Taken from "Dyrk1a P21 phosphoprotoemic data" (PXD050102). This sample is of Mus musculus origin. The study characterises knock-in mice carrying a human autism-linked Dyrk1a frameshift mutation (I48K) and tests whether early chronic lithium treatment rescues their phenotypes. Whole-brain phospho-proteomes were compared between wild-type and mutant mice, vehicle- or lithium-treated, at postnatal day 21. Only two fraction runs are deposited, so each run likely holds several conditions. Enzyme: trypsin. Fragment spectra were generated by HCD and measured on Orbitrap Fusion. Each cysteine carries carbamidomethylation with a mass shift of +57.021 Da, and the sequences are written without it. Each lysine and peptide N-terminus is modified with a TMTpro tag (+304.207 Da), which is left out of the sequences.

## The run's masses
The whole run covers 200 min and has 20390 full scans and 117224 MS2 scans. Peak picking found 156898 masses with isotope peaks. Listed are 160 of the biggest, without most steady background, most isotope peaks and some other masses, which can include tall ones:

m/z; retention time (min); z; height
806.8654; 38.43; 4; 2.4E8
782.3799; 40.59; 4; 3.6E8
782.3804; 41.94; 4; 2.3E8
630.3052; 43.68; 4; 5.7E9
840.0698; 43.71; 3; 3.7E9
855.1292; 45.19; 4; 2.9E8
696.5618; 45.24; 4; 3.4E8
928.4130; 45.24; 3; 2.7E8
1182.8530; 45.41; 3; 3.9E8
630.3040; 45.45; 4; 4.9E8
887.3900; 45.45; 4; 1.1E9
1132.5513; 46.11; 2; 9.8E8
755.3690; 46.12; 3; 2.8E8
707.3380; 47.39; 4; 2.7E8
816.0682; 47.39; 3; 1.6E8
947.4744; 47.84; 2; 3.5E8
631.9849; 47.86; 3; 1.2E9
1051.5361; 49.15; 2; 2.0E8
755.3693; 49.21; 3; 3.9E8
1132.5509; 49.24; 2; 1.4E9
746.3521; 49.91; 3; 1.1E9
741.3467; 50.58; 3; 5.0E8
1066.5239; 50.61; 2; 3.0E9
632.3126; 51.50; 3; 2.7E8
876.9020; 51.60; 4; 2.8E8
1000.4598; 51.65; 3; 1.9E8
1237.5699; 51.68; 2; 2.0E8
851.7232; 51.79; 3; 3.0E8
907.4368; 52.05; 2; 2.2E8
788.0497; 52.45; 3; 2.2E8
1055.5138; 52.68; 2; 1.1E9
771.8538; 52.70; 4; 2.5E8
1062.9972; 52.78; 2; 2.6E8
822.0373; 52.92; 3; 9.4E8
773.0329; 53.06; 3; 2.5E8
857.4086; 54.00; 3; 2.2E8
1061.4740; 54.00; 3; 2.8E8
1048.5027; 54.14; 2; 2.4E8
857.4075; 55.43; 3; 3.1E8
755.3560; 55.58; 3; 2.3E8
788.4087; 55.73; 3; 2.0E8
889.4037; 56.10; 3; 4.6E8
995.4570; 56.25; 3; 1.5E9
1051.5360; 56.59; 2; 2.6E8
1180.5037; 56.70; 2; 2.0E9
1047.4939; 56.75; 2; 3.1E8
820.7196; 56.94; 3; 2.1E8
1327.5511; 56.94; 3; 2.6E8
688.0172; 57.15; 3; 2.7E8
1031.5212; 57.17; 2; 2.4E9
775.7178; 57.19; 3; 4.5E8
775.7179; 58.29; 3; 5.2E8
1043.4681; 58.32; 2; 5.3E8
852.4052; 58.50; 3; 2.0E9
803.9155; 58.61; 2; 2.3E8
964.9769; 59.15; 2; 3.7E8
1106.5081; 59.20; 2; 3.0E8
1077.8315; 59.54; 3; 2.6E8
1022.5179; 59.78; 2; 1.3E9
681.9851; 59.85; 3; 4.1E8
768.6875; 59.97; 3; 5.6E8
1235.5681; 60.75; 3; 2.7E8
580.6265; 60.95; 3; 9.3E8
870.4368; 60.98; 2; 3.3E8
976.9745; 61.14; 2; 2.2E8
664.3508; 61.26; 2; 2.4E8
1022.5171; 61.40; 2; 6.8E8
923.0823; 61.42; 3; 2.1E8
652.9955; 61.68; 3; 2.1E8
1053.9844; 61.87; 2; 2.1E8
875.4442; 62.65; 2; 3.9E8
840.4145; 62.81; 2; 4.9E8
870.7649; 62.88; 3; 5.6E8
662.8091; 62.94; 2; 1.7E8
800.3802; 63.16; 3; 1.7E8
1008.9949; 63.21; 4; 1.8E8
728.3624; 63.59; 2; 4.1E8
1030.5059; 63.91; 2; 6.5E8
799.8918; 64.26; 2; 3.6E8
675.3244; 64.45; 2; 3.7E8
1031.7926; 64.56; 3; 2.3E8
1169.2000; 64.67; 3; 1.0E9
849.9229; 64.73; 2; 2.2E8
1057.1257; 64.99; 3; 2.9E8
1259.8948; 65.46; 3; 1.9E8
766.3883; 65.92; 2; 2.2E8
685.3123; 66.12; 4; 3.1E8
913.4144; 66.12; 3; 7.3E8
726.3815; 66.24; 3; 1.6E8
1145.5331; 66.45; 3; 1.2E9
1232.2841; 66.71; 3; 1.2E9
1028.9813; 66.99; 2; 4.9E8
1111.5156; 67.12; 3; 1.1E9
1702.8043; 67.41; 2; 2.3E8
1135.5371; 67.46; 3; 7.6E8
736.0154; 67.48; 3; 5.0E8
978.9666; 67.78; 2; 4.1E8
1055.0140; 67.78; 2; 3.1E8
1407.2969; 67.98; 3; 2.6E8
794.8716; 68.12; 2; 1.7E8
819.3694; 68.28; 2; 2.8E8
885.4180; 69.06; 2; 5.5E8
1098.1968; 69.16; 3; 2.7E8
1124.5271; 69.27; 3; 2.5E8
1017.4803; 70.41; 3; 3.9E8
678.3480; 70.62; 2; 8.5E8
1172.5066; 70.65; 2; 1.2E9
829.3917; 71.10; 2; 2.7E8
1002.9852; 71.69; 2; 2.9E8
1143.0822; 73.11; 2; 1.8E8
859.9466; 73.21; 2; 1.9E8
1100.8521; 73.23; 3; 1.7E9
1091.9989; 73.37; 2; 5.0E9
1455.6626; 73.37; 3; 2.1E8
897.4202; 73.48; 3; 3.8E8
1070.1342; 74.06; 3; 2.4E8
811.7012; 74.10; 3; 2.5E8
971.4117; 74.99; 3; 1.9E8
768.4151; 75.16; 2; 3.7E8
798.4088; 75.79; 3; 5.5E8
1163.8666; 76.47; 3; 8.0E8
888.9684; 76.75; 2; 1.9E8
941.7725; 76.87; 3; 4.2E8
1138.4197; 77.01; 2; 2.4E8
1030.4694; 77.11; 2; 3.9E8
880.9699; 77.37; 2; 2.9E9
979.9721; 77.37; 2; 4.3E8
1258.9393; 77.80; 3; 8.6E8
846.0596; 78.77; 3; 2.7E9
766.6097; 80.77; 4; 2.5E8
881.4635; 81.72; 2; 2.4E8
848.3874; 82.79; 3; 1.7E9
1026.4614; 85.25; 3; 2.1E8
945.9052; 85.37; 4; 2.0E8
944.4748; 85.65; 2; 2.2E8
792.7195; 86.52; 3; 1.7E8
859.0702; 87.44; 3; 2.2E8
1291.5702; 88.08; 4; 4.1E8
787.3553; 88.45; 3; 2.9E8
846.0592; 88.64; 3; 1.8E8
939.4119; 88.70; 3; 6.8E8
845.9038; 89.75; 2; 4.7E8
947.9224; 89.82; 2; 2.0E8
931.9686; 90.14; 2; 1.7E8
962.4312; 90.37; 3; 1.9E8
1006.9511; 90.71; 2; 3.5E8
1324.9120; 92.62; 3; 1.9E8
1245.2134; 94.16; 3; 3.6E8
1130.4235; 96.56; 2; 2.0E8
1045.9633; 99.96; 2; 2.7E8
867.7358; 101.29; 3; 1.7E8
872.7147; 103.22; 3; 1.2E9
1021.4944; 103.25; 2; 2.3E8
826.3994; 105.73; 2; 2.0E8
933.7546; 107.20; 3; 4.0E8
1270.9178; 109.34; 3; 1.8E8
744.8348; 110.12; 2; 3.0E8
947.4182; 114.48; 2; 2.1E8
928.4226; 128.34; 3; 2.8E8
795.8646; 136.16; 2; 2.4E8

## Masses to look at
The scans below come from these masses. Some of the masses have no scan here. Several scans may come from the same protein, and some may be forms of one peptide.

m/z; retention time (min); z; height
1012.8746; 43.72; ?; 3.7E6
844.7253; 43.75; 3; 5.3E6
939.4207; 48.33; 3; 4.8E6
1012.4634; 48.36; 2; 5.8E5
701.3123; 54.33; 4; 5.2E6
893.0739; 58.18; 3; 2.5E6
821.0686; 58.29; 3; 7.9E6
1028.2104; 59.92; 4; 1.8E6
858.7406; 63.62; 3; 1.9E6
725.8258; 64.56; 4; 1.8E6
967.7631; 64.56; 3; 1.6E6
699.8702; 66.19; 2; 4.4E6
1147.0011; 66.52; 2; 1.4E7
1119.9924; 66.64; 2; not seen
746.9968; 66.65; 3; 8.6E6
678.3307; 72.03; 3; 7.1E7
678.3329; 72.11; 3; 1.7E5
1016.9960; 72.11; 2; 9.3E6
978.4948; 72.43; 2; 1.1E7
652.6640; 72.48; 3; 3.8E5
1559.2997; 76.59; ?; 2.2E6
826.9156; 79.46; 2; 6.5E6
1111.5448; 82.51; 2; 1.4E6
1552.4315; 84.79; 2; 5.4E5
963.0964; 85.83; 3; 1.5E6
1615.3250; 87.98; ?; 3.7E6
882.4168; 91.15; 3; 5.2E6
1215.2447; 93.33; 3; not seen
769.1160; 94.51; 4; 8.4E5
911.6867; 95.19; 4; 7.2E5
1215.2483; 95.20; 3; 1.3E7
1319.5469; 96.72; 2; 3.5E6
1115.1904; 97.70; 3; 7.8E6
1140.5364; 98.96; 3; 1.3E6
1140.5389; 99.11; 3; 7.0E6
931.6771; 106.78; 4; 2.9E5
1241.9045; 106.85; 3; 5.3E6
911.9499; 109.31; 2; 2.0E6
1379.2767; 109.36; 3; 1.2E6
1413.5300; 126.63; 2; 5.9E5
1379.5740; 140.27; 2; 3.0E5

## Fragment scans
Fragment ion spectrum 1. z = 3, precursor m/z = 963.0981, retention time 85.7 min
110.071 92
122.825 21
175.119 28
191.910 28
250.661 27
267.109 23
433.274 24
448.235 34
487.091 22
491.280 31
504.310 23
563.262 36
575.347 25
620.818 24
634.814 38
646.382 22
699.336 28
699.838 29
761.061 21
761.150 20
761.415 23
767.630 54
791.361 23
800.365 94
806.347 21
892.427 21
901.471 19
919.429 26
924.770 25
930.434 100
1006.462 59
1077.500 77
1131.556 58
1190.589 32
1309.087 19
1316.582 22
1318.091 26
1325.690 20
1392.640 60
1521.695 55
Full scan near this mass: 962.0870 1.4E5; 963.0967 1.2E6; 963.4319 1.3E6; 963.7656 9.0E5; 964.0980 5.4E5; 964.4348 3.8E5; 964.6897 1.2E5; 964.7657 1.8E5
Plausible peptides:
- QAAADS(ph)ATEHESDIASLQDDLCR | good
- QAAADSAT(ph)EHESDIASLQDDLCR | speculative
These differ only in where the modification sits.
Interpreted peaks for the leading candidate:
| m/z | ion |
|---|---|
| 175.119 | y1 |
| 448.235 | y3 |
| 563.262 | y4 |
| 806.347 | y6 |
| 919.429 | y7 |
| 1006.462 | y8 |
| 1077.500 | y9 |
| 1190.589 | y10 |
| 1392.640 | y12 |
| 1521.695 | y13 |
| 433.274 | b1 |
| 504.310 | b2 |
| 575.347 | b3 |
| 646.382 | b4 |
| 761.415 | b5 |
| 901.471 | b7-H3PO4 |
| 1131.556 | b9-H3PO4 |
| 634.814 | b10-H3PO4++ |
| 699.336 | b11-H3PO4++ |
| 800.365 | b13-H3PO4++ |
| 892.427 | b15-H3PO4++ |
| 930.434 | precursor-H3PO4+++ |
| 267.109 | EH internal |
| 110.071 | imm(H) |
| 699.838 | b11-H3PO4++ iso1 |

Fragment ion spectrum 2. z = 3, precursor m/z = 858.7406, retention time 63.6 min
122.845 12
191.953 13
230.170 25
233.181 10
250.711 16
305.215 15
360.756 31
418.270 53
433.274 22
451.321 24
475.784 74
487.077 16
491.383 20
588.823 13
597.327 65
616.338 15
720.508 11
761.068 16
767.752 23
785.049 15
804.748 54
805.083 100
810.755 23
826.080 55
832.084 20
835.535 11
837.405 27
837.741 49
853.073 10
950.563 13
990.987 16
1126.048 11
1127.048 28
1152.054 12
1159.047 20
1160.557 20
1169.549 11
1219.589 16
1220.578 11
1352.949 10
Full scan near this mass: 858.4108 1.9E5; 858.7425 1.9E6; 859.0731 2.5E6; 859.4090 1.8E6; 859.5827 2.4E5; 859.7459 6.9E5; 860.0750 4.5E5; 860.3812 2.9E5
Plausible peptides:
- QNS(ph)LEYM(ox)DQN(deam)DDRLK | fair
Interpreted peaks:
| m/z | ion |
|---|---|
| 451.321 | y1 |
| 720.508 | y3 |
| 360.756 | y3++ |
| 835.535 | y4 |
| 418.270 | y4++ |
| 950.563 | y5 |
| 475.784 | y5++ |
| 597.327 | y7++ |
| 433.274 | b1 |
| 616.338 | b3-H3PO4 |
| 826.080 | precursor-H3PO4+++ |
| 837.405 | precursor-CH4SO+++ |
| 853.073 | precursor-NH3+++ |
| 305.215 | cleaved tag |
| 837.741 | precursor-CH4SO+++ iso1 |

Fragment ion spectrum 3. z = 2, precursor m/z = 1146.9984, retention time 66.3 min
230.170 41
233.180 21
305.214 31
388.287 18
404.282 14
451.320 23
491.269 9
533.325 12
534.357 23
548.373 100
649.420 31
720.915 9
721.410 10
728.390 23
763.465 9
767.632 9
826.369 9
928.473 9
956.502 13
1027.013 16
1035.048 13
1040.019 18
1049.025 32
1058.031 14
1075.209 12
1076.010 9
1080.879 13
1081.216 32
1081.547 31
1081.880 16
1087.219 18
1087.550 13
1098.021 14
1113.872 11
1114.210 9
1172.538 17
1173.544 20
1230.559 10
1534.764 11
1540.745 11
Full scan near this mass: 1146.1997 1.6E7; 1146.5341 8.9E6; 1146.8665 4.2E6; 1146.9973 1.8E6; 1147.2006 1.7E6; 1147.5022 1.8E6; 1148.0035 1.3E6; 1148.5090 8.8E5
Plausible peptides:
- VESTS(ph)GS(ph)ECENPTK | fair
- VES(ph)TSGS(ph)ECENPTK | speculative
These differ only in where the modification sits.
Interpreted peaks for the leading candidate:
| m/z | ion |
|---|---|
| 451.320 | y1 |
| 649.420 | y3 |
| 763.465 | y4 |
| 404.282 | b1 |
| 533.325 | b2 |
| 721.410 | b4 |
| 534.357 | y2-H2O |
| 1098.021 | precursor-H3PO4++ |
| 305.214 | cleaved tag |

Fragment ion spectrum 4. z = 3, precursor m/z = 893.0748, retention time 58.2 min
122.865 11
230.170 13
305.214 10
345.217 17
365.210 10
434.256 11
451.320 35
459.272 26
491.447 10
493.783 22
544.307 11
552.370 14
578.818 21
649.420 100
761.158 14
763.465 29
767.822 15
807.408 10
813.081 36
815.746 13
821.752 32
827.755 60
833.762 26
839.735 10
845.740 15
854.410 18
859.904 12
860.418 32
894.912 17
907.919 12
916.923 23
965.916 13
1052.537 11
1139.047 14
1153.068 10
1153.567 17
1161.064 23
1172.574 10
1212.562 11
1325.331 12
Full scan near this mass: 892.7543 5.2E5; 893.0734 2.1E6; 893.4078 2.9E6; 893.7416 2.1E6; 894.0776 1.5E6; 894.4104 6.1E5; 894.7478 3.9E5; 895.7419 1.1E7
Plausible peptides:
- EVRVES(ph)TSGS(ph)ECENPTK | tentative
- EVRVES(ph)TS(ph)GSECENPTK | tentative
These differ only in where the modification sits.
Interpreted peaks for the leading candidate:
| m/z | ion |
|---|---|
| 451.320 | y1 |
| 552.370 | y2 |
| 649.420 | y3 |
| 763.465 | y4 |
| 1052.537 | y6 |
| 434.256 | b1 |
| 345.217 | b3++ |
| 459.272 | b5++ |
| 493.783 | b6-H3PO4++ |
| 544.307 | b7-H3PO4++ |
| 965.916 | b14-H3PO4++ |
| 860.418 | precursor-H3PO4+++ |
| 305.214 | cleaved tag |

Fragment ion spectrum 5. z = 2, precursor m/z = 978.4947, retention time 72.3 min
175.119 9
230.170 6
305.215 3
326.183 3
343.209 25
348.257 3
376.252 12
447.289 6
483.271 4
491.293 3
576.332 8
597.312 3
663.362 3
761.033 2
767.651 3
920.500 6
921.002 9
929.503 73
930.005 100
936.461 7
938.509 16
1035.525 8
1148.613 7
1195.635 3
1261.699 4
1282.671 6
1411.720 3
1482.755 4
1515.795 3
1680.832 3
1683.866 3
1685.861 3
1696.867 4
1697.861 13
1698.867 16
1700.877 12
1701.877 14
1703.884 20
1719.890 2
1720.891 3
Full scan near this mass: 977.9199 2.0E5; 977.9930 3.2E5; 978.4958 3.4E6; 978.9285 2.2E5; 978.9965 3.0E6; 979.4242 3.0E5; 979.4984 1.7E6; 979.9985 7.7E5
Plausible peptides:
- AAESSGEVLINAS(ph)PAR | firm
Interpreted peaks:
| m/z | ion |
|---|---|
| 175.119 | y1 |
| 343.209 | y3 |
| 376.252 | b1 |
| 447.289 | b2 |
| 576.332 | b3 |
| 663.362 | b4 |
| 936.461 | b7 |
| 1035.525 | b8 |
| 1148.613 | b9 |
| 1261.699 | b10 |
| 326.183 | y3-NH3 |
| 483.271 | y5-H3PO4 |
| 597.312 | y6-H3PO4 |
| 1195.635 | y12-H3PO4 |
| 1282.671 | y13-H3PO4 |
| 1411.720 | y14-H3PO4 |
| 1482.755 | y15-H3PO4 |
| 1515.795 | b13-H3PO4 |
| 348.257 | a1 |
| 929.503 | precursor-H3PO4++ |
| 305.215 | cleaved tag |
| 930.005 | precursor-H3PO4++ iso1 |

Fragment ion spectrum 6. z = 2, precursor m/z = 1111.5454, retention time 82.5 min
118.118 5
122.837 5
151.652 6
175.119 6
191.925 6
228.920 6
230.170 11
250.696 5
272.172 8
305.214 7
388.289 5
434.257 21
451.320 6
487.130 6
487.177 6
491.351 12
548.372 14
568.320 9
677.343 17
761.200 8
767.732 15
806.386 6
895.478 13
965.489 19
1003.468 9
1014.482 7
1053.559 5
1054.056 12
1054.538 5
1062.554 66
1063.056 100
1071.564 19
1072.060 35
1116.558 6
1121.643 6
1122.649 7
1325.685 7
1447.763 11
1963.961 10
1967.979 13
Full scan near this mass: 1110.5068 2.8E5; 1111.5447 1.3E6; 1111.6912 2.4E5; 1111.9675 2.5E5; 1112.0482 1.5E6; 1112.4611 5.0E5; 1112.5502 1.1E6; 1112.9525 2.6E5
Plausible peptides:
- EAGDEQS(ph)LLGAAQGPAAPR | firm
Interpreted peaks:
| m/z | ion |
|---|---|
| 175.119 | y1 |
| 272.172 | y2 |
| 568.320 | y6 |
| 895.478 | y10 |
| 1121.643 | y12 |
| 434.257 | b1 |
| 677.343 | b4 |
| 806.386 | b5 |
| 1447.763 | y15-H3PO4 |
| 1003.468 | b7-H3PO4 |
| 1116.558 | b8-H3PO4 |
| 1062.554 | precursor-H3PO4++ |
| 305.214 | cleaved tag |
| 1063.056 | precursor-H3PO4++ iso1 |
| 1122.649 | y12 iso1 |

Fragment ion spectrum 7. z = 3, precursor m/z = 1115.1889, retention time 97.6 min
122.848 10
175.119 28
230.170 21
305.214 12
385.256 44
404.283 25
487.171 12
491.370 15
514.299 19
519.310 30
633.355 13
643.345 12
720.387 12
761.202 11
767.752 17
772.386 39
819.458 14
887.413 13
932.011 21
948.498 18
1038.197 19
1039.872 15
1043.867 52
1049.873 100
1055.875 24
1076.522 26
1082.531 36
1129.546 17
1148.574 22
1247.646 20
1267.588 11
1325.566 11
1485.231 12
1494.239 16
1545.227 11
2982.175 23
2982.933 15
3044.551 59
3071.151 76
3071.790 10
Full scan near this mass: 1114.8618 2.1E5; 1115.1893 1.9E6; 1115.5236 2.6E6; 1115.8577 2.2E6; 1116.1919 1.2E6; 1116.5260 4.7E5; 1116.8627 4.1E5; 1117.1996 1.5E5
Plausible peptides:
- VDNSVEAEVNS(ph)KSS(ph)LEDEEEPIR | tentative
- VDNSVEAEVNS(ph)KS(ph)SLEDEEEPIR | speculative
- VDNSVEAEVNSKS(ph)S(ph)LEDEEEPIR | speculative
These differ only in where the modification sits.
Interpreted peaks for the leading candidate:
| m/z | ion |
|---|---|
| 175.119 | y1 |
| 385.256 | y3 |
| 514.299 | y4 |
| 643.345 | y5 |
| 772.386 | y6 |
| 887.413 | y7 |
| 1129.546 | y9 |
| 404.283 | b1 |
| 519.310 | b2 |
| 633.355 | b3 |
| 720.387 | b4 |
| 819.458 | b5 |
| 948.498 | b6 |
| 1148.574 | b8 |
| 1247.646 | b9 |
| 932.011 | b12-H3PO4++ |
| 1082.531 | precursor-H3PO4+++ |
| 305.214 | cleaved tag |

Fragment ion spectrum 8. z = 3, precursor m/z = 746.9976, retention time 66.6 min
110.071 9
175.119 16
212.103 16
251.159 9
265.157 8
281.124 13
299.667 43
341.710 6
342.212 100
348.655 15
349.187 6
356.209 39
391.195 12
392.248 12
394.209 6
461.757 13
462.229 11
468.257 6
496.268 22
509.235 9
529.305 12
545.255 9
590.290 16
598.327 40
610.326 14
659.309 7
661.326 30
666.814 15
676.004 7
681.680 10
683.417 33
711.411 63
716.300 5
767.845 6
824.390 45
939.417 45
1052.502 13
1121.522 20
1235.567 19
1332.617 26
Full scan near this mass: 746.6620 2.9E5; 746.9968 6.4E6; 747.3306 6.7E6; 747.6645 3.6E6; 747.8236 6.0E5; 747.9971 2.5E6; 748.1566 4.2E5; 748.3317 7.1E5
Plausible peptides:
- SHS(ph)LPNS(ph)LDYAQASER | firm
Interpreted peaks:
| m/z | ion |
|---|---|
| 175.119 | y1 |
| 391.195 | y3 |
| 462.229 | y4 |
| 590.290 | y5 |
| 661.326 | y6 |
| 824.390 | y7 |
| 939.417 | y8 |
| 1052.502 | y9 |
| 392.248 | b1 |
| 529.305 | b2 |
| 265.157 | b2++ |
| 348.655 | b3++ |
| 1121.522 | y10-H3PO4 |
| 1235.567 | y11-H3PO4 |
| 1332.617 | y12-H3PO4 |
| 666.814 | y12-H3PO4++ |
| 598.327 | b3-H3PO4 |
| 299.667 | b3-H3PO4++ |
| 711.411 | b4-H3PO4 |
| 356.209 | b4-H3PO4++ |
| 461.757 | b6-H3PO4++ |
| 545.255 | b7-H3PO4++ |
| 659.309 | b9-H3PO4++ |
| 212.103 | PN internal |
| 110.071 | imm(H) |

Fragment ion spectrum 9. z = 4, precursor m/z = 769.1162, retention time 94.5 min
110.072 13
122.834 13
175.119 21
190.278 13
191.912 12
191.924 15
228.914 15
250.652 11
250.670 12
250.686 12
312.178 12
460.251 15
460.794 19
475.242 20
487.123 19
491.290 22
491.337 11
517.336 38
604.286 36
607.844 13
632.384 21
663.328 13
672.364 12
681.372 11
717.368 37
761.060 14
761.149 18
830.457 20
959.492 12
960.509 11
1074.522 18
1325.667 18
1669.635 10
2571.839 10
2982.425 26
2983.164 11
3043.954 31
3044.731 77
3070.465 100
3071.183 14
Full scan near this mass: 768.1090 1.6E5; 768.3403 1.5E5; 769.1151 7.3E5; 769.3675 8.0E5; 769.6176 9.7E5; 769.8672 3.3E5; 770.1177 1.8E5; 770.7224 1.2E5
Plausible peptides:
- KNS(ph)ITEIS(ph)DNEDELLEYHR | fair
- KNS(ph)IT(ph)EISDNEDELLEYHR | speculative
These differ only in where the modification sits.
Interpreted peaks for the leading candidate:
| m/z | ion |
|---|---|
| 175.119 | y1 |
| 312.178 | y2 |
| 475.242 | y3 |
| 604.286 | y4 |
| 717.368 | y5 |
| 830.457 | y6 |
| 959.492 | y7 |
| 1074.522 | y8 |
| 681.372 | b6++ |
| 460.794 | b3-H3PO4++ |
| 517.336 | b4-H3PO4++ |
| 607.844 | b5-H2O++ |
| 632.384 | b6-H3PO4++ |
| 672.364 | b6-H2O++ |
| 110.072 | imm(H) |

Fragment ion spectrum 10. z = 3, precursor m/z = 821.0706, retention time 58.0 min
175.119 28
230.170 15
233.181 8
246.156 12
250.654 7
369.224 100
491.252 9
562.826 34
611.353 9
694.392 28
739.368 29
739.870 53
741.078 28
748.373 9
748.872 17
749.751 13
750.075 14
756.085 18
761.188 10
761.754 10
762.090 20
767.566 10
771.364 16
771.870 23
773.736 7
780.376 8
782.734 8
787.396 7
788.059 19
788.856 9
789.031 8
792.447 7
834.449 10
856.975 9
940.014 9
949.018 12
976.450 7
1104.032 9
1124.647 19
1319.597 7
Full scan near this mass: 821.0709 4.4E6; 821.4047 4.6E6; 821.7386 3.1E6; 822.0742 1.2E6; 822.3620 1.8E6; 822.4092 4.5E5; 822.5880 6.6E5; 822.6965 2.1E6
Plausible peptides:
- EKEEPPS(ph)PVETT(ph)PPR | fair
- EKEEPPS(ph)PVET(ph)TPPR | speculative
These differ only in where the modification sits.
Interpreted peaks for the leading candidate:
| m/z | ion |
|---|---|
| 175.119 | y1 |
| 369.224 | y3 |
| 976.450 | y8 |
| 1124.647 | b4 |
| 562.826 | b4++ |
| 611.353 | b5++ |
| 694.392 | b7-H3PO4++ |
| 792.447 | b9-H3PO4++ |
| 856.975 | b10-H3PO4++ |

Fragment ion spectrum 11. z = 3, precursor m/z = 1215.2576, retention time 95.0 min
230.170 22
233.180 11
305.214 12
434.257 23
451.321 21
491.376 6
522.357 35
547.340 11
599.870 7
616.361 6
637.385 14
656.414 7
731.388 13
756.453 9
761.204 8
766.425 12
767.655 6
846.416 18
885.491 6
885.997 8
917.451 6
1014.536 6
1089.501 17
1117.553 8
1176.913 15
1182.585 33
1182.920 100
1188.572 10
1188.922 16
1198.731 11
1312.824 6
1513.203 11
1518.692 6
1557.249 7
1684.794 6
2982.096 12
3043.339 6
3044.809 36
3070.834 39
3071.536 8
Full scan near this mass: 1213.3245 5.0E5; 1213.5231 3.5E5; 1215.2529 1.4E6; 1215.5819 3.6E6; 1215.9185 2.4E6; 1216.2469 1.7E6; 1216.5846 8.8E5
Plausible peptides:
- ELS(ph)DDAGDVTNDEEEEAEIKEDAK | good
Interpreted peaks:
| m/z | ion |
|---|---|
| 451.321 | y1 |
| 522.357 | y2 |
| 637.385 | y3 |
| 766.425 | y4 |
| 1198.731 | y5 |
| 599.870 | y5++ |
| 656.414 | y6++ |
| 756.453 | y8++ |
| 885.491 | y10++ |
| 1014.536 | y12++ |
| 434.257 | b1 |
| 547.340 | b2 |
| 616.361 | b3-H3PO4 |
| 731.388 | b4-H3PO4 |
| 846.416 | b5-H3PO4 |
| 917.451 | b6-H3PO4 |
| 1089.501 | b8-H3PO4 |
| 1188.572 | b9-H3PO4 |
| 1518.692 | b12-H3PO4 |
| 1182.585 | precursor-H3PO4+++ |
| 305.214 | cleaved tag |
| 885.997 | y10++ iso1 |
| 1182.920 | precursor-H3PO4+++ iso1 |

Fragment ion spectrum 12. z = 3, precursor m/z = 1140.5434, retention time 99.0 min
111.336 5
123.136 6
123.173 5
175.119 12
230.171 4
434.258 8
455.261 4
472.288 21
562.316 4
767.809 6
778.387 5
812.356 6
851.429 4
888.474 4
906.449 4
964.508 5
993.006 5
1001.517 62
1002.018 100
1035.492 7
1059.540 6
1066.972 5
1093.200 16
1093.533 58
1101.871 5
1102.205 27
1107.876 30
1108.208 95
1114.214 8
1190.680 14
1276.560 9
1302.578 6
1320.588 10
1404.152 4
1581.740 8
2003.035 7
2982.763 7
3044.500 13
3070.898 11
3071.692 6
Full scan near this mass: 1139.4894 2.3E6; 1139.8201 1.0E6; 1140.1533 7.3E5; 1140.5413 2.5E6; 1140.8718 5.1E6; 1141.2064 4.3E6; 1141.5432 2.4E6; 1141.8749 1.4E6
Plausible peptides:
- EQSEQETS(ph)DPERGQEDLILSYEPVTR | fair
- EQSEQET(ph)SDPERGQEDLILSYEPVTR | speculative
These differ only in where the modification sits.
Interpreted peaks for the leading candidate:
| m/z | ion |
|---|---|
| 175.119 | y1 |
| 472.288 | y4 |
| 851.429 | y7 |
| 964.508 | y8 |
| 1190.680 | y10 |
| 888.474 | y15++ |
| 1001.517 | y17++ |
| 434.258 | b1 |
| 562.316 | b2 |
| 778.387 | b4 |
| 906.449 | b5 |
| 1035.492 | b6 |
| 455.261 | y4-NH3 |
| 993.006 | y17-NH3++ |
| 1093.533 | y19-H3PO4++ |
| 1320.588 | b9-H3PO4 |
| 1107.876 | precursor-H3PO4+++ |
| 1002.018 | y17++ iso1 |
| 1108.208 | precursor-H3PO4+++ iso1 |

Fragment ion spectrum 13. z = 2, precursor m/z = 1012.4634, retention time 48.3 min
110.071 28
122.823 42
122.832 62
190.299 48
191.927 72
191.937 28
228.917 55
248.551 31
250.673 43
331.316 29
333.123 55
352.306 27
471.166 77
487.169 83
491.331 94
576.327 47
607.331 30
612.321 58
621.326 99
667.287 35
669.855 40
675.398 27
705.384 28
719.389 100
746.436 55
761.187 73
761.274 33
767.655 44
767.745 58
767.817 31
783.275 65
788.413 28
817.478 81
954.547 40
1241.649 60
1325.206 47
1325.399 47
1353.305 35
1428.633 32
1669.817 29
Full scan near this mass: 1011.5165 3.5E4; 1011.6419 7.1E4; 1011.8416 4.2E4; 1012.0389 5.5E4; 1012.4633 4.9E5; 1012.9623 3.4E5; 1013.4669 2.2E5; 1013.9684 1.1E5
Plausible peptides:
- EAAVAAHGTEPVSS(ph)PCG | fair
- EAAVAAHGTEPVS(ph)SPCG | speculative
These differ only in where the modification sits.
Interpreted peaks for the leading candidate:
| m/z | ion |
|---|---|
| 333.123 | y3 |
| 783.275 | y7 |
| 576.327 | b3 |
| 675.398 | b4 |
| 746.436 | b5 |
| 817.478 | b6 |
| 954.547 | b7 |
| 1241.649 | b10 |
| 621.326 | b10++ |
| 669.855 | b11++ |
| 719.389 | b12++ |
| 612.321 | b10-H2O++ |
| 110.071 | imm(H) |

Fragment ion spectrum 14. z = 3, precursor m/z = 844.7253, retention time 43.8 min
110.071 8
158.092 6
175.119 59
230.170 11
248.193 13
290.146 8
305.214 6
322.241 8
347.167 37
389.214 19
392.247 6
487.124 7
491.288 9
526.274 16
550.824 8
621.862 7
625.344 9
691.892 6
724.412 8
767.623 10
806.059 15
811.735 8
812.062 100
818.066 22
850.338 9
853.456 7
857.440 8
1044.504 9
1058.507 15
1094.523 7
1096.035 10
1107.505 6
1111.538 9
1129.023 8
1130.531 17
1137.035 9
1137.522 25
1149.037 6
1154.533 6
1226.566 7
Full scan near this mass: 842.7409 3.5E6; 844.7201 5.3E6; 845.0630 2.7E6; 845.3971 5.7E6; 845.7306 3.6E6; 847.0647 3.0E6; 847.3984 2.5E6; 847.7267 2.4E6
Plausible peptides:
- TVRPEVNAAAS(ph)SDEVCDGDR | fair
- TVRPEVNAAASS(ph)DEVCDGDR | speculative
These differ only in where the modification sits.
Interpreted peaks for the leading candidate:
| m/z | ion |
|---|---|
| 175.119 | y1 |
| 290.146 | y2 |
| 347.167 | y3 |
| 850.338 | y7 |
| 550.824 | b7++ |
| 621.862 | b9++ |
| 158.092 | y1-NH3 |
| 691.892 | b11-H3PO4++ |
| 857.440 | b14-H3PO4++ |
| 1044.504 | b17-H3PO4++ |
| 1130.531 | b19-H3PO4++ |
| 812.062 | precursor-H3PO4+++ |
| 305.214 | cleaved tag |

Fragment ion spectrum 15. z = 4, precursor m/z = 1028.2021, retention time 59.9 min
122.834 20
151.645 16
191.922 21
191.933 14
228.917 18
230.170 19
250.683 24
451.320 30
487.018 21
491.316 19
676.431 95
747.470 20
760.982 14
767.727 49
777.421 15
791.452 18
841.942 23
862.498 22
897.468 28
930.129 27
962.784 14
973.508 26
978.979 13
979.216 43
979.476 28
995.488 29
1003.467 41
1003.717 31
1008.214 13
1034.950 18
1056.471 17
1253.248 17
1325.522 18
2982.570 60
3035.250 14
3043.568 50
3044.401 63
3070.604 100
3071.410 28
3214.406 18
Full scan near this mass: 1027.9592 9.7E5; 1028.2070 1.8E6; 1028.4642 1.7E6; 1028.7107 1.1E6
Plausible peptides: unknown

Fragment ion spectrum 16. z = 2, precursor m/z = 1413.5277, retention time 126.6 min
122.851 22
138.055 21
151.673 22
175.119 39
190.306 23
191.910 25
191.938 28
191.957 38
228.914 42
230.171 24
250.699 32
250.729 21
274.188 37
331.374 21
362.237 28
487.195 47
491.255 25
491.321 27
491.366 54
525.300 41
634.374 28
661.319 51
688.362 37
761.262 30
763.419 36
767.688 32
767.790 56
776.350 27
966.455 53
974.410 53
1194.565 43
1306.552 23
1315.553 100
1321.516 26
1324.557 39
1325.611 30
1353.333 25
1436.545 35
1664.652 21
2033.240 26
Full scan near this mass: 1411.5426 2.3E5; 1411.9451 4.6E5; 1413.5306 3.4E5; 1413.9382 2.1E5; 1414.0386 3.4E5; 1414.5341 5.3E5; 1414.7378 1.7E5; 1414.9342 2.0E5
Plausible peptides:
- GYYYDLDDS(ph)YDES(ph)DEEEVR | good
Interpreted peaks:
| m/z | ion |
|---|---|
| 175.119 | y1 |
| 274.188 | y2 |
| 661.319 | y5 |
| 776.350 | y6 |
| 362.237 | b1 |
| 525.300 | b2 |
| 688.362 | b3 |
| 966.455 | b5 |
| 1194.565 | b7 |
| 974.410 | y8-H3PO4 |

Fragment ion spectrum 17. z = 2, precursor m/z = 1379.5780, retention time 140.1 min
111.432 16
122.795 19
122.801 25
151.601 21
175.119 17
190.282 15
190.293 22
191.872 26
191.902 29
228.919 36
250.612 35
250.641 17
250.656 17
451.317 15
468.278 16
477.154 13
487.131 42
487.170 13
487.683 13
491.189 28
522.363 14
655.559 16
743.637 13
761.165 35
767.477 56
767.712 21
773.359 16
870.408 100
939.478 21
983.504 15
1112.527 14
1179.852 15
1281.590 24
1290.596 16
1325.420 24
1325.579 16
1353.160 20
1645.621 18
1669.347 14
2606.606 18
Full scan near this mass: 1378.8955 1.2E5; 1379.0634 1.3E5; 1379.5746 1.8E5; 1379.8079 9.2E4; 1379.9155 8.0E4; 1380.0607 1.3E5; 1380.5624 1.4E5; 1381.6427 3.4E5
Plausible peptides:
- YAGLDDT(ph)DS(ph)EDELPPGWEER | good
Interpreted peaks:
| m/z | ion |
|---|---|
| 175.119 | y1 |
| 773.359 | y6 |
| 870.408 | y7 |
| 983.504 | y8 |
| 1112.527 | y9 |
| 468.278 | b1 |
| 939.478 | b6 |

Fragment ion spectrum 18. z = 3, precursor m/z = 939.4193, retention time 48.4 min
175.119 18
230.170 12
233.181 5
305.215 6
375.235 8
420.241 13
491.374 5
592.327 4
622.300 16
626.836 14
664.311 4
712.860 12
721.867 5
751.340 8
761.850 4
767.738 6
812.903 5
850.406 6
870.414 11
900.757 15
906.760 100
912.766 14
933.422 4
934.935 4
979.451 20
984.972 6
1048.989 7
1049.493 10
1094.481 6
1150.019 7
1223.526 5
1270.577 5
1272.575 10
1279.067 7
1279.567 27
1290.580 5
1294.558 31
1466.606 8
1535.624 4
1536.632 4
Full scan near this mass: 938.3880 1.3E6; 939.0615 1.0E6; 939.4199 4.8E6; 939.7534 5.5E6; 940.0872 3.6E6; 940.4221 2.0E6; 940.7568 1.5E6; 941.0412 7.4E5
Plausible peptides:
- DSDKES(ph)GDAEDEVSCETVR | firm
Interpreted peaks:
| m/z | ion |
|---|---|
| 175.119 | y1 |
| 375.235 | y3 |
| 664.311 | y5 |
| 751.340 | y6 |
| 850.406 | y7 |
| 979.451 | y8 |
| 1094.481 | y9 |
| 1223.526 | y10 |
| 1294.558 | y11 |
| 1466.606 | y13 |
| 420.241 | b1 |
| 622.300 | b3 |
| 592.327 | b5++ |
| 761.850 | b8++ |
| 1535.624 | y14-H3PO4 |
| 1048.989 | y16-H3PO4++ |
| 1150.019 | y18-H3PO4++ |
| 626.836 | b6-H3PO4++ |
| 712.860 | b8-H3PO4++ |
| 812.903 | b10-H3PO4++ |
| 870.414 | b11-H3PO4++ |
| 934.935 | b12-H3PO4++ |
| 1272.575 | b18-H3PO4++ |
| 906.760 | precursor-H3PO4+++ |
| 933.422 | precursor-H2O+++ |
| 305.215 | cleaved tag |
| 1049.493 | y16-H3PO4++ iso1 |
| 1536.632 | y14-H3PO4 iso1 |

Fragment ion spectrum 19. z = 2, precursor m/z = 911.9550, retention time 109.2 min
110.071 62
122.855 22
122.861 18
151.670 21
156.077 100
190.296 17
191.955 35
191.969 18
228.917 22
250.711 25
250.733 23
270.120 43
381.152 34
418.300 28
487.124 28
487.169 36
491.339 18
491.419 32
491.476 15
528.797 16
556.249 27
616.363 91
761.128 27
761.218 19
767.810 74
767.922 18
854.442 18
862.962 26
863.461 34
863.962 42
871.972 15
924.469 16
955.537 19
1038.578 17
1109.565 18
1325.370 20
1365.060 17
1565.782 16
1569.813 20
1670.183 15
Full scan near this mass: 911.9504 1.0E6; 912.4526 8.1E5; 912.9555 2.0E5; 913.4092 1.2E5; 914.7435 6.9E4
Plausible peptides:
- IES(ph)PLETLSAQNH | firm
Interpreted peaks:
| m/z | ion |
|---|---|
| 156.077 | y1 |
| 270.120 | y2 |
| 556.249 | y5 |
| 1109.565 | y10 |
| 418.300 | b1 |
| 924.469 | b5 |
| 381.152 | y3-NH3 |
| 616.363 | b3-H3PO4 |
| 955.537 | b6-H3PO4 |
| 862.962 | precursor-H3PO4++ |
| 110.071 | imm(H) |
| 863.461 | precursor-H3PO4++ iso1 |
| 863.962 | precursor-H3PO4++ iso2 |

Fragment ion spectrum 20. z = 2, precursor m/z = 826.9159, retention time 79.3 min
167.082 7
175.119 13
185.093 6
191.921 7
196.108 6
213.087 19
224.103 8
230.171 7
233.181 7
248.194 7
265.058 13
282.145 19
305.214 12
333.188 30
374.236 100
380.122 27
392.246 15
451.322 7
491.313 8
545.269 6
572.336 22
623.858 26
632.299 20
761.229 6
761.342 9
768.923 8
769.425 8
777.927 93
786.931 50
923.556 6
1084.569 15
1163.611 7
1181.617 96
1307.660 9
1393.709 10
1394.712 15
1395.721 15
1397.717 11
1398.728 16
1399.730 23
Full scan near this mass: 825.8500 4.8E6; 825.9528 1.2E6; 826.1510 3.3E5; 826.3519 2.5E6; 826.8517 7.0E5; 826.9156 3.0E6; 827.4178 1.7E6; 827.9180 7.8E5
Plausible peptides:
- S(ph)PPLLESPDASR | firm
Interpreted peaks:
| m/z | ion |
|---|---|
| 175.119 | y1 |
| 333.188 | y3 |
| 545.269 | y5 |
| 632.299 | y6 |
| 761.342 | y7 |
| 1084.569 | y10 |
| 1181.617 | y11 |
| 1163.611 | y11-H2O |
| 923.556 | b6-H3PO4 |
| 777.927 | precursor-H3PO4++ |
| 305.214 | cleaved tag |

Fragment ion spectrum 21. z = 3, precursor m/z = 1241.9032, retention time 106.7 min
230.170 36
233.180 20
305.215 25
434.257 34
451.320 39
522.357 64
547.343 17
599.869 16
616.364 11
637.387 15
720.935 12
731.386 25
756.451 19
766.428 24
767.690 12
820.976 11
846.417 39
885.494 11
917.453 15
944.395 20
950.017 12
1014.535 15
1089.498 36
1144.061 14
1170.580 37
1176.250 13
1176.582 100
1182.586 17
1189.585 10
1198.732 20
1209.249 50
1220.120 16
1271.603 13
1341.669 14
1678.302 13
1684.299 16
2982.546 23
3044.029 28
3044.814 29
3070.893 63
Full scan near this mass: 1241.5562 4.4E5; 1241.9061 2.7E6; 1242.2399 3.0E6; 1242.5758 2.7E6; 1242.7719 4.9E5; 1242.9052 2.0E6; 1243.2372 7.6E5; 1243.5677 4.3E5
Compared with scan 11, the neutral mass is about 79.94 Da heavier. The peaks in common include scan 11's y2, y3, y4, y5, y5++, y8++, y10++ and y12++.
Plausible peptides:
- ELS(ph)DDAGDVT(ph)NDEEEEAEIKEDAK | firm
Interpreted peaks:
| m/z | ion |
|---|---|
| 451.320 | y1 |
| 522.357 | y2 |
| 637.387 | y3 |
| 766.428 | y4 |
| 1198.732 | y5 |
| 599.869 | y5++ |
| 720.935 | y7++ |
| 756.451 | y8++ |
| 820.976 | y9++ |
| 885.494 | y10++ |
| 950.017 | y11++ |
| 1014.535 | y12++ |
| 434.257 | b1 |
| 547.343 | b2 |
| 944.395 | b5 |
| 1170.580 | y15-H3PO4++ |
| 1220.120 | y16-H3PO4++ |
| 1341.669 | y19-H3PO4++ |
| 616.364 | b3-H3PO4 |
| 731.386 | b4-H3PO4 |
| 846.417 | b5-H3PO4 |
| 917.453 | b6-H3PO4 |
| 1089.498 | b8-H3PO4 |
| 1209.249 | precursor-H3PO4+++ |
| 305.215 | cleaved tag |

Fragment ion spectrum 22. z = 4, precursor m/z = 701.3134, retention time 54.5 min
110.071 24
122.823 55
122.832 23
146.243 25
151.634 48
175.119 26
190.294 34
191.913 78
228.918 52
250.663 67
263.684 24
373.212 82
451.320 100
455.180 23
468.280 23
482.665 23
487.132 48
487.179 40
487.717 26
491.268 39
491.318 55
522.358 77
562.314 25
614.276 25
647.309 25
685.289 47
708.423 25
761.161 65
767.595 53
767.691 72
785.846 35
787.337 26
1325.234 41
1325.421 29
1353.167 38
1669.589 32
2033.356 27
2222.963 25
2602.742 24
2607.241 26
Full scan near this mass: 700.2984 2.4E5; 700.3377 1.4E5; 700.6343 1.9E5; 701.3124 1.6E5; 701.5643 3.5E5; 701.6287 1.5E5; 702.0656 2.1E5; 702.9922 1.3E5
Plausible peptides: unassigned

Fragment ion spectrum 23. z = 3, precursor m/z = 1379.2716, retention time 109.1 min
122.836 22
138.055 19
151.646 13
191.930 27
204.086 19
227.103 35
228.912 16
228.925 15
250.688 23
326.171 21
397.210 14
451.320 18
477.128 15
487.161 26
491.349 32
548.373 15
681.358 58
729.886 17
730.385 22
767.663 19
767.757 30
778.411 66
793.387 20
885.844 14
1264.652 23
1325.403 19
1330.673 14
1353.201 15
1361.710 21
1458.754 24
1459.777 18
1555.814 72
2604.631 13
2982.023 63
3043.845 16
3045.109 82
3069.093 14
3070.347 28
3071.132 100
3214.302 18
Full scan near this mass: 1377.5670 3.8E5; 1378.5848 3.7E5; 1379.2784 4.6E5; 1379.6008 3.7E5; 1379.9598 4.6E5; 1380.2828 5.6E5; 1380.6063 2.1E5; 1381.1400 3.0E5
Plausible peptides:
- DEECYS(ph)ESEQEDPEVAVEAPPPPYASTTSSPVVR | speculative
- DEECY(ph)SESEQEDPEVAVEAPPPPYASTTSSPVVR | speculative
- DEECYSES(ph)EQEDPEVAVEAPPPPYASTTSSPVVR | speculative
These differ only in where the modification sits.
Interpreted peaks for the leading candidate:
| m/z | ion |
|---|---|
| 1264.652 | y12 |
| 1361.710 | y13 |
| 681.358 | y13++ |
| 1458.754 | y14 |
| 729.886 | y14++ |
| 1555.814 | y15 |
| 778.411 | y15++ |
| 326.171 | PEV internal |
| 397.210 | PEVA internal |
| 730.385 | y14++ iso1 |

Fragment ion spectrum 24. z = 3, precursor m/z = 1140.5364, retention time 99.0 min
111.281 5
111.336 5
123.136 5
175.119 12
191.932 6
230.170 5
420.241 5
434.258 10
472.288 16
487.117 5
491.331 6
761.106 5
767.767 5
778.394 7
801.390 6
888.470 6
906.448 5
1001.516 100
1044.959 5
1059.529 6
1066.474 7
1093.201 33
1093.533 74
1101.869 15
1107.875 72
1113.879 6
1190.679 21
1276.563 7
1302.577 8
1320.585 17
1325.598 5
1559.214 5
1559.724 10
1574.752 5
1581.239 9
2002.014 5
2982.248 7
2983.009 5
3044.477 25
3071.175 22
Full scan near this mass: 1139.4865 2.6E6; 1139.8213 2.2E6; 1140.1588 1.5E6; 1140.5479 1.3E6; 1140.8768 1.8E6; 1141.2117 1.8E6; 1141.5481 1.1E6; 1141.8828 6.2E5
Plausible peptides:
- EQSEQETS(ph)DPERGQEDLILSYEPVTR | tentative
- EQSEQET(ph)SDPERGQEDLILSYEPVTR | speculative
These differ only in where the modification sits.
Interpreted peaks for the leading candidate:
| m/z | ion |
|---|---|
| 175.119 | y1 |
| 472.288 | y4 |
| 1190.679 | y10 |
| 888.470 | y15++ |
| 2002.014 | y17 |
| 1001.516 | y17++ |
| 434.258 | b1 |
| 778.394 | b4 |
| 906.448 | b5 |
| 1093.533 | y19-H3PO4++ |
| 1320.585 | b9-H3PO4 |
| 1066.474 | b16-H3PO4++ |
| 1276.563 | b19-NH3++ |
| 1107.875 | precursor-H3PO4+++ |

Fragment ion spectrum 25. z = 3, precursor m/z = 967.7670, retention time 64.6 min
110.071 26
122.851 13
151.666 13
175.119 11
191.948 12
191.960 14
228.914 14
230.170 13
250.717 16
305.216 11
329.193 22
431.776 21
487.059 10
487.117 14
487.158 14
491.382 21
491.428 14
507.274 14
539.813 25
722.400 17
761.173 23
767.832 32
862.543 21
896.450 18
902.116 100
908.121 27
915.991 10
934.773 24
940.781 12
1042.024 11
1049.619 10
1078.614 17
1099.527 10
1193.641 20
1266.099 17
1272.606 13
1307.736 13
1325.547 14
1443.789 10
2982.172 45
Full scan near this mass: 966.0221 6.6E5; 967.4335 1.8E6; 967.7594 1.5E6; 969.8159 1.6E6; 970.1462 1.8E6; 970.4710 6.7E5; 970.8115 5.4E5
Plausible peptides:
- SDDS(ph)S(ph)DEGSLHIDTDTKPGR with an M+1 precursor | tentative
- SDDSS(ph)DEGS(ph)LHIDTDTKPGR with an M+1 precursor | speculative
- SDDS(ph)SDEGS(ph)LHIDTDTKPGR with an M+1 precursor | speculative
These differ only in where the modification sits.
Interpreted peaks for the leading candidate:
| m/z | ion |
|---|---|
| 175.119 | y1 |
| 329.193 | y3 |
| 862.543 | y5 |
| 431.776 | y5++ |
| 1078.614 | y7 |
| 539.813 | y7++ |
| 1193.641 | y8 |
| 1443.789 | y10 |
| 722.400 | y10++ |
| 507.274 | b2 |
| 934.773 | precursor-H3PO4+++ |
| 110.071 | imm(H) |
| 305.216 | cleaved tag |

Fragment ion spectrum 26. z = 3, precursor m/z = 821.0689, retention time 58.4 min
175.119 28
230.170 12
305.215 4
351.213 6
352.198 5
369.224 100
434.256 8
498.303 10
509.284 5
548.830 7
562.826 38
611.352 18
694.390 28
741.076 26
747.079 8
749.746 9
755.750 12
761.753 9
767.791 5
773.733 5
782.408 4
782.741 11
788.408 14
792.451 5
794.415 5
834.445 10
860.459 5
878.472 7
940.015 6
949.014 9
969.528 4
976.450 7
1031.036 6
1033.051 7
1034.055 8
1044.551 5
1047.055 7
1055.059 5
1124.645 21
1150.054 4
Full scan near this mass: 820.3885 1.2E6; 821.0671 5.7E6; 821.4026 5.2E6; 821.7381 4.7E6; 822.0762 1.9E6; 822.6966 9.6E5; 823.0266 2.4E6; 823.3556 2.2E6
Plausible peptides:
- EKEEPPS(ph)PVETT(ph)PPR | fair
- EKEEPPS(ph)PVET(ph)TPPR | speculative
These differ only in where the modification sits.
Interpreted peaks for the leading candidate:
| m/z | ion |
|---|---|
| 175.119 | y1 |
| 369.224 | y3 |
| 976.450 | y8 |
| 434.256 | b1 |
| 498.303 | b3++ |
| 1124.645 | b4 |
| 562.826 | b4++ |
| 611.352 | b5++ |
| 351.213 | y3-H2O |
| 352.198 | y3-NH3 |
| 878.472 | y8-H3PO4 |
| 694.390 | b7-H3PO4++ |
| 792.451 | b9-H3PO4++ |
| 788.408 | precursor-H3PO4+++ |
| 305.215 | cleaved tag |

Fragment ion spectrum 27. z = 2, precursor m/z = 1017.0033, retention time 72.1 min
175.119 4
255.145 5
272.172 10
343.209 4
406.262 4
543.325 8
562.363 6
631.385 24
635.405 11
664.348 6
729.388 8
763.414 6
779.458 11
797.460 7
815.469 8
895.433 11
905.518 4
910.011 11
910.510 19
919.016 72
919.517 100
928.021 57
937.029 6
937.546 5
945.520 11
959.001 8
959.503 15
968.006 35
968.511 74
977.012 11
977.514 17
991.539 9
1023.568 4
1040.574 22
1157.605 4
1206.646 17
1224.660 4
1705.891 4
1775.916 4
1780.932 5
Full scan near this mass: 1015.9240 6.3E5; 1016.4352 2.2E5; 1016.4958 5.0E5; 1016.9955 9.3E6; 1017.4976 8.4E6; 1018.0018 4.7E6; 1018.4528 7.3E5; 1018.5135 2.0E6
Plausible peptides:
- TRS(ph)PS(ph)PTLGESLAPR | good
Interpreted peaks:
| m/z | ion |
|---|---|
| 175.119 | y1 |
| 272.172 | y2 |
| 343.209 | y3 |
| 543.325 | y5 |
| 729.388 | y7 |
| 1040.574 | y10 |
| 406.262 | b1 |
| 562.363 | b2 |
| 255.145 | y2-NH3 |
| 1206.646 | y12-H3PO4 |
| 631.385 | b3-H3PO4 |
| 895.433 | b5-H3PO4 |
| 968.006 | precursor-H3PO4++ |
| 968.511 | precursor-H3PO4++ iso1 |

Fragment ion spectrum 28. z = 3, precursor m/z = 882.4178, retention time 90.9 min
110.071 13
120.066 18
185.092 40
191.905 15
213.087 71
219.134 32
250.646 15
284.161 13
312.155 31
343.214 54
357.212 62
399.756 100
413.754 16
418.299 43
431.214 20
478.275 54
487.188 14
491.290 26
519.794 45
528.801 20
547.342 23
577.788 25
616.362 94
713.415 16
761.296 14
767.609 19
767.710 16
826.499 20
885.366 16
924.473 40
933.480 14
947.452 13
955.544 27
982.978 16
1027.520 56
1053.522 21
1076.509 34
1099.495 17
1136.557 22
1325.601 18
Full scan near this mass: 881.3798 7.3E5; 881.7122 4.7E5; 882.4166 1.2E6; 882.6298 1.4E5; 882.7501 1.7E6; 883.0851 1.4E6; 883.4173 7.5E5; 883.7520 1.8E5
Plausible peptides:
- IES(ph)PLETLSAQNHSASM(ox)TEVT | good
Interpreted peaks:
| m/z | ion |
|---|---|
| 120.066 | y1 |
| 219.134 | y2 |
| 418.299 | b1 |
| 547.342 | b2 |
| 924.473 | b5 |
| 1053.522 | b6 |
| 431.214 | y4-H2O |
| 616.362 | b3-H3PO4 |
| 713.415 | b4-H3PO4 |
| 826.499 | b5-H3PO4 |
| 955.544 | b6-H3PO4 |
| 1136.557 | b7-H2O |
| 110.071 | imm(H) |

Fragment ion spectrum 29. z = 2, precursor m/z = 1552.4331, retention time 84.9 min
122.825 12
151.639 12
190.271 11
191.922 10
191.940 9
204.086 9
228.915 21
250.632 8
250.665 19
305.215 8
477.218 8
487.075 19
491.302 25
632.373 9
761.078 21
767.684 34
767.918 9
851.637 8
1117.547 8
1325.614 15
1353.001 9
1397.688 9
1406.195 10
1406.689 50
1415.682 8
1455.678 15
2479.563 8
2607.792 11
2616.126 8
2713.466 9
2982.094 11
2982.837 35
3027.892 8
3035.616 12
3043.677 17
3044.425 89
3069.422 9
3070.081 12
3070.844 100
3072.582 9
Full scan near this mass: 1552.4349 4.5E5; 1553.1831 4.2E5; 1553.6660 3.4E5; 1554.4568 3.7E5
Plausible peptides: none found

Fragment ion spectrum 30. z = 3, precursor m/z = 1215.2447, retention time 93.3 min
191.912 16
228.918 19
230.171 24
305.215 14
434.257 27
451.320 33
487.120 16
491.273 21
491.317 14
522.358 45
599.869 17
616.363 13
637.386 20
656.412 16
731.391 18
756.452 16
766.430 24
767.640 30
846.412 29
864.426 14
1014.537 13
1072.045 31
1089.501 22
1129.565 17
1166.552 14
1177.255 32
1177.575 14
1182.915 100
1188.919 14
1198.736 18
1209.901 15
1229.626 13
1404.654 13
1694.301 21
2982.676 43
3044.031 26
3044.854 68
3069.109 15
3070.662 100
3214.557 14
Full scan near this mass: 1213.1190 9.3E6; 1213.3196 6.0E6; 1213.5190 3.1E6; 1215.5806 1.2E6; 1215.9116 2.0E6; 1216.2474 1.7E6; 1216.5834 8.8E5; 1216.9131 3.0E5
Same precursor as scan 11, but 2 min earlier. Shared peaks include that scan's y2, y3, y4, y5, y5++, y6++, y8++ and y12++.
Plausible peptides:
- ELS(ph)DDAGDVTNDEEEEAEIKEDAK | good
Interpreted peaks:
| m/z | ion |
|---|---|
| 451.320 | y1 |
| 522.358 | y2 |
| 637.386 | y3 |
| 766.430 | y4 |
| 1198.736 | y5 |
| 599.869 | y5++ |
| 656.412 | y6++ |
| 756.452 | y8++ |
| 1014.537 | y12++ |
| 1072.045 | y13++ |
| 434.257 | b1 |
| 616.363 | b3-H3PO4 |
| 731.391 | b4-H3PO4 |
| 846.412 | b5-H3PO4 |
| 1089.501 | b8-H3PO4 |
| 305.215 | cleaved tag |

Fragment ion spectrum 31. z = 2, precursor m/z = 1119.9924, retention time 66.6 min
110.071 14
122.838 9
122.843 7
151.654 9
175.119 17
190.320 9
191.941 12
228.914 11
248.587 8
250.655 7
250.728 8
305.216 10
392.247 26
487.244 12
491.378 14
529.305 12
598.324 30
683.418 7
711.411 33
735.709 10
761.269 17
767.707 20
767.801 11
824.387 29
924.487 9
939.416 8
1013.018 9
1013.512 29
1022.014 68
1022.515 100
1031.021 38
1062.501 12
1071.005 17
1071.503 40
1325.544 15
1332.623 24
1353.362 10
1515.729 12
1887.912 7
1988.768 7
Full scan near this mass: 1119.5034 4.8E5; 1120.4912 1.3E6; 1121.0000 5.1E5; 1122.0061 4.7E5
The same neutral mass as scan 8, in a different charge state and at about the same time. The peaks in common include scan 8's b1, b2, y1, y7 and y8.
Plausible peptides:
- SHS(ph)LPNS(ph)LDYAQASER | good
Interpreted peaks:
| m/z | ion |
|---|---|
| 175.119 | y1 |
| 824.387 | y7 |
| 939.416 | y8 |
| 392.247 | b1 |
| 529.305 | b2 |
| 1332.623 | y12-H3PO4 |
| 598.324 | b3-H3PO4 |
| 711.411 | b4-H3PO4 |
| 1071.005 | precursor-H3PO4++ |
| 110.071 | imm(H) |
| 305.216 | cleaved tag |
| 1071.503 | precursor-H3PO4++ iso1 |

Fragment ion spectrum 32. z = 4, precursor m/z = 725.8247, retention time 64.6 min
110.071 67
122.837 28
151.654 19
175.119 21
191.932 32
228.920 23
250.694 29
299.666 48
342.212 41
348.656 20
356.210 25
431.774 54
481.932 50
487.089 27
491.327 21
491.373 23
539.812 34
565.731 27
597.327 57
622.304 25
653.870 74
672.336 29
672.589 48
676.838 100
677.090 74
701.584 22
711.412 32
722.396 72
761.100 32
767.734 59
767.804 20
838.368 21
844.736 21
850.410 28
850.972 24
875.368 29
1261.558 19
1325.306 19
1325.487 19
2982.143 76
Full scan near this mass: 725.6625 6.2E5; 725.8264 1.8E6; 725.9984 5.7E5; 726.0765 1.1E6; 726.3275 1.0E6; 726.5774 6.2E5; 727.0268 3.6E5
Plausible peptides:
- SDDS(ph)S(ph)DEGSLHIDTDTKPGR | fair
Interpreted peaks:
| m/z | ion |
|---|---|
| 175.119 | y1 |
| 431.774 | y5++ |
| 539.812 | y7++ |
| 597.327 | y8++ |
| 653.870 | y9++ |
| 722.396 | y10++ |
| 481.932 | y10+++ |
| 850.972 | y13++ |
| 622.304 | b3 |
| 110.071 | imm(H) |

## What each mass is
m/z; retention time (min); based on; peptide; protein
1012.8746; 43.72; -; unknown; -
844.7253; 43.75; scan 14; TVRPEVNAAAS(ph)SDEVCDGDR (site uncertain); Phf2
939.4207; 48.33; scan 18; DSDKES(ph)GDAEDEVSCETVR; Rmdn3
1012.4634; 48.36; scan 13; EAAVAAHGTEPVSS(ph)PCG (site uncertain); Clcc1
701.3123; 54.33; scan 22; unknown; -
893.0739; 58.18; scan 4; EVRVES(ph)TSGS(ph)ECENPTK (site uncertain); Gprasp1
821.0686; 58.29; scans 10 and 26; EKEEPPS(ph)PVETT(ph)PPR (site uncertain); Phf2
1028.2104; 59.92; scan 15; unknown; -
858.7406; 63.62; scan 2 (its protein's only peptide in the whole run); QNS(ph)LEYM(ox)DQN(deam)DDRLK (uncertain); Hepacam, if the peptide is right (rests on one peptide)
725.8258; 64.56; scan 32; SDDS(ph)S(ph)DEGSLHIDTDTKPGR (uncertain); Phf2, if the peptide is right
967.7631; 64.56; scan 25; SDDS(ph)S(ph)DEGSLHIDTDTKPGR with an M+1 precursor (site uncertain); Phf2
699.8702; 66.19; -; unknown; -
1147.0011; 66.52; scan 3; VESTS(ph)GS(ph)ECENPTK (uncertain); Gprasp1, if the peptide is right
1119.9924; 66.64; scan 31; SHS(ph)LPNS(ph)LDYAQASER; Rmdn3
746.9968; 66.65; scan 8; SHS(ph)LPNS(ph)LDYAQASER; Rmdn3
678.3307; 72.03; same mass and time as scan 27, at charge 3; TRS(ph)PS(ph)PTLGESLAPR; Phldb1
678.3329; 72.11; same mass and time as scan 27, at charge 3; TRS(ph)PS(ph)PTLGESLAPR; Phldb1
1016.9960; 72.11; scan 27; TRS(ph)PS(ph)PTLGESLAPR; Phldb1
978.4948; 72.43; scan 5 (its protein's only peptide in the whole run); AAESSGEVLINAS(ph)PAR; Iqsec3 (rests on one peptide)
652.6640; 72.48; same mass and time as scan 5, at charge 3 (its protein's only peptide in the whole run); AAESSGEVLINAS(ph)PAR; Iqsec3 (rests on one peptide)
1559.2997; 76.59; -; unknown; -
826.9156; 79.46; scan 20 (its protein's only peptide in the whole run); S(ph)PPLLESPDASR; Snx17 (rests on one peptide)
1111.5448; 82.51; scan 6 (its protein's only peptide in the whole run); EAGDEQS(ph)LLGAAQGPAAPR; Asic4 (rests on one peptide)
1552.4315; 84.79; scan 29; unknown; -
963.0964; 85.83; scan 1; QAAADS(ph)ATEHESDIASLQDDLCR (site uncertain); Ccdc136
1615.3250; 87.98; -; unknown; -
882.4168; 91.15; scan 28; IES(ph)PLETLSAQNHSASM(ox)TEVT; Plppr1
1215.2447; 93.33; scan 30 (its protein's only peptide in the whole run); ELS(ph)DDAGDVTNDEEEEAEIKEDAK; Znf532 (rests on one peptide)
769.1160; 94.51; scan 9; KNS(ph)ITEIS(ph)DNEDELLEYHR (site uncertain); Phldb1
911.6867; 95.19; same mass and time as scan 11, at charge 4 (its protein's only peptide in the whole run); ELS(ph)DDAGDVTNDEEEEAEIKEDAK; Znf532 (rests on one peptide)
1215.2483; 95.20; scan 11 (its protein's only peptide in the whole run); ELS(ph)DDAGDVTNDEEEEAEIKEDAK; Znf532 (rests on one peptide)
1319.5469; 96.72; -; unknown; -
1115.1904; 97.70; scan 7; VDNSVEAEVNS(ph)KSS(ph)LEDEEEPIR (site uncertain); Gprasp1
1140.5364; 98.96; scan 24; EQSEQETS(ph)DPERGQEDLILSYEPVTR (site uncertain); Dlg2
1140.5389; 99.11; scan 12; EQSEQETS(ph)DPERGQEDLILSYEPVTR (site uncertain); Dlg2
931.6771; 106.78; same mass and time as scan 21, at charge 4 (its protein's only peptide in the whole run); ELS(ph)DDAGDVT(ph)NDEEEEAEIKEDAK; Znf532 (rests on one peptide)
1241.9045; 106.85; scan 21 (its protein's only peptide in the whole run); ELS(ph)DDAGDVT(ph)NDEEEEAEIKEDAK; Znf532 (rests on one peptide)
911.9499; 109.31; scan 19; IES(ph)PLETLSAQNH; Plppr1
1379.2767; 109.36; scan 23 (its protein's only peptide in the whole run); DEECYS(ph)ESEQEDPEVAVEAPPPPYASTTSSPVVR (only a guess); Ipcef1, if the peptide is right (rests on one peptide)
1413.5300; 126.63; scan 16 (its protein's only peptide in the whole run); GYYYDLDDS(ph)YDES(ph)DEEEVR; Gse1 (rests on one peptide)
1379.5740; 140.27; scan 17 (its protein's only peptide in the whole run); YAGLDDT(ph)DS(ph)EDELPPGWEER; Wwox (rests on one peptide)

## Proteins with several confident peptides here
- Scans 4 and 7: 2 peptides of G-protein coupled receptor-associated sorting protein 1 (Gprasp1, Q5U4C1). These scans cover residues 288-304 and 616-638 of its 1347 residues. Scan 3 may belong here too.
- Scans 8, 18 and 31: 2 peptides of Regulator of microtubule dynamics protein 3 (Rmdn3, Q3UJU9). These scans cover residues 44-59 and 188-206 of its 470 residues.
- Scans 9 and 27: 2 peptides of Pleckstrin homology-like domain family B member 1 (Phldb1, Q6PDH0). These scans cover residues 518-532 and 578-596 of its 1371 residues.
- Scans 10, 14, 25 and 26: 3 peptides of Lysine-specific demethylase PHF2 (Phf2, Q9WTU0). These scans cover residues 448-482 and 726-745 of its 1096 residues. Scan 32 may belong here too.
- Scans 19 and 28: 2 peptides of Phospholipid phosphatase-related protein type 1 (Plppr1, Q8BFZ2). These scans cover residues 305-325 of its 325 residues.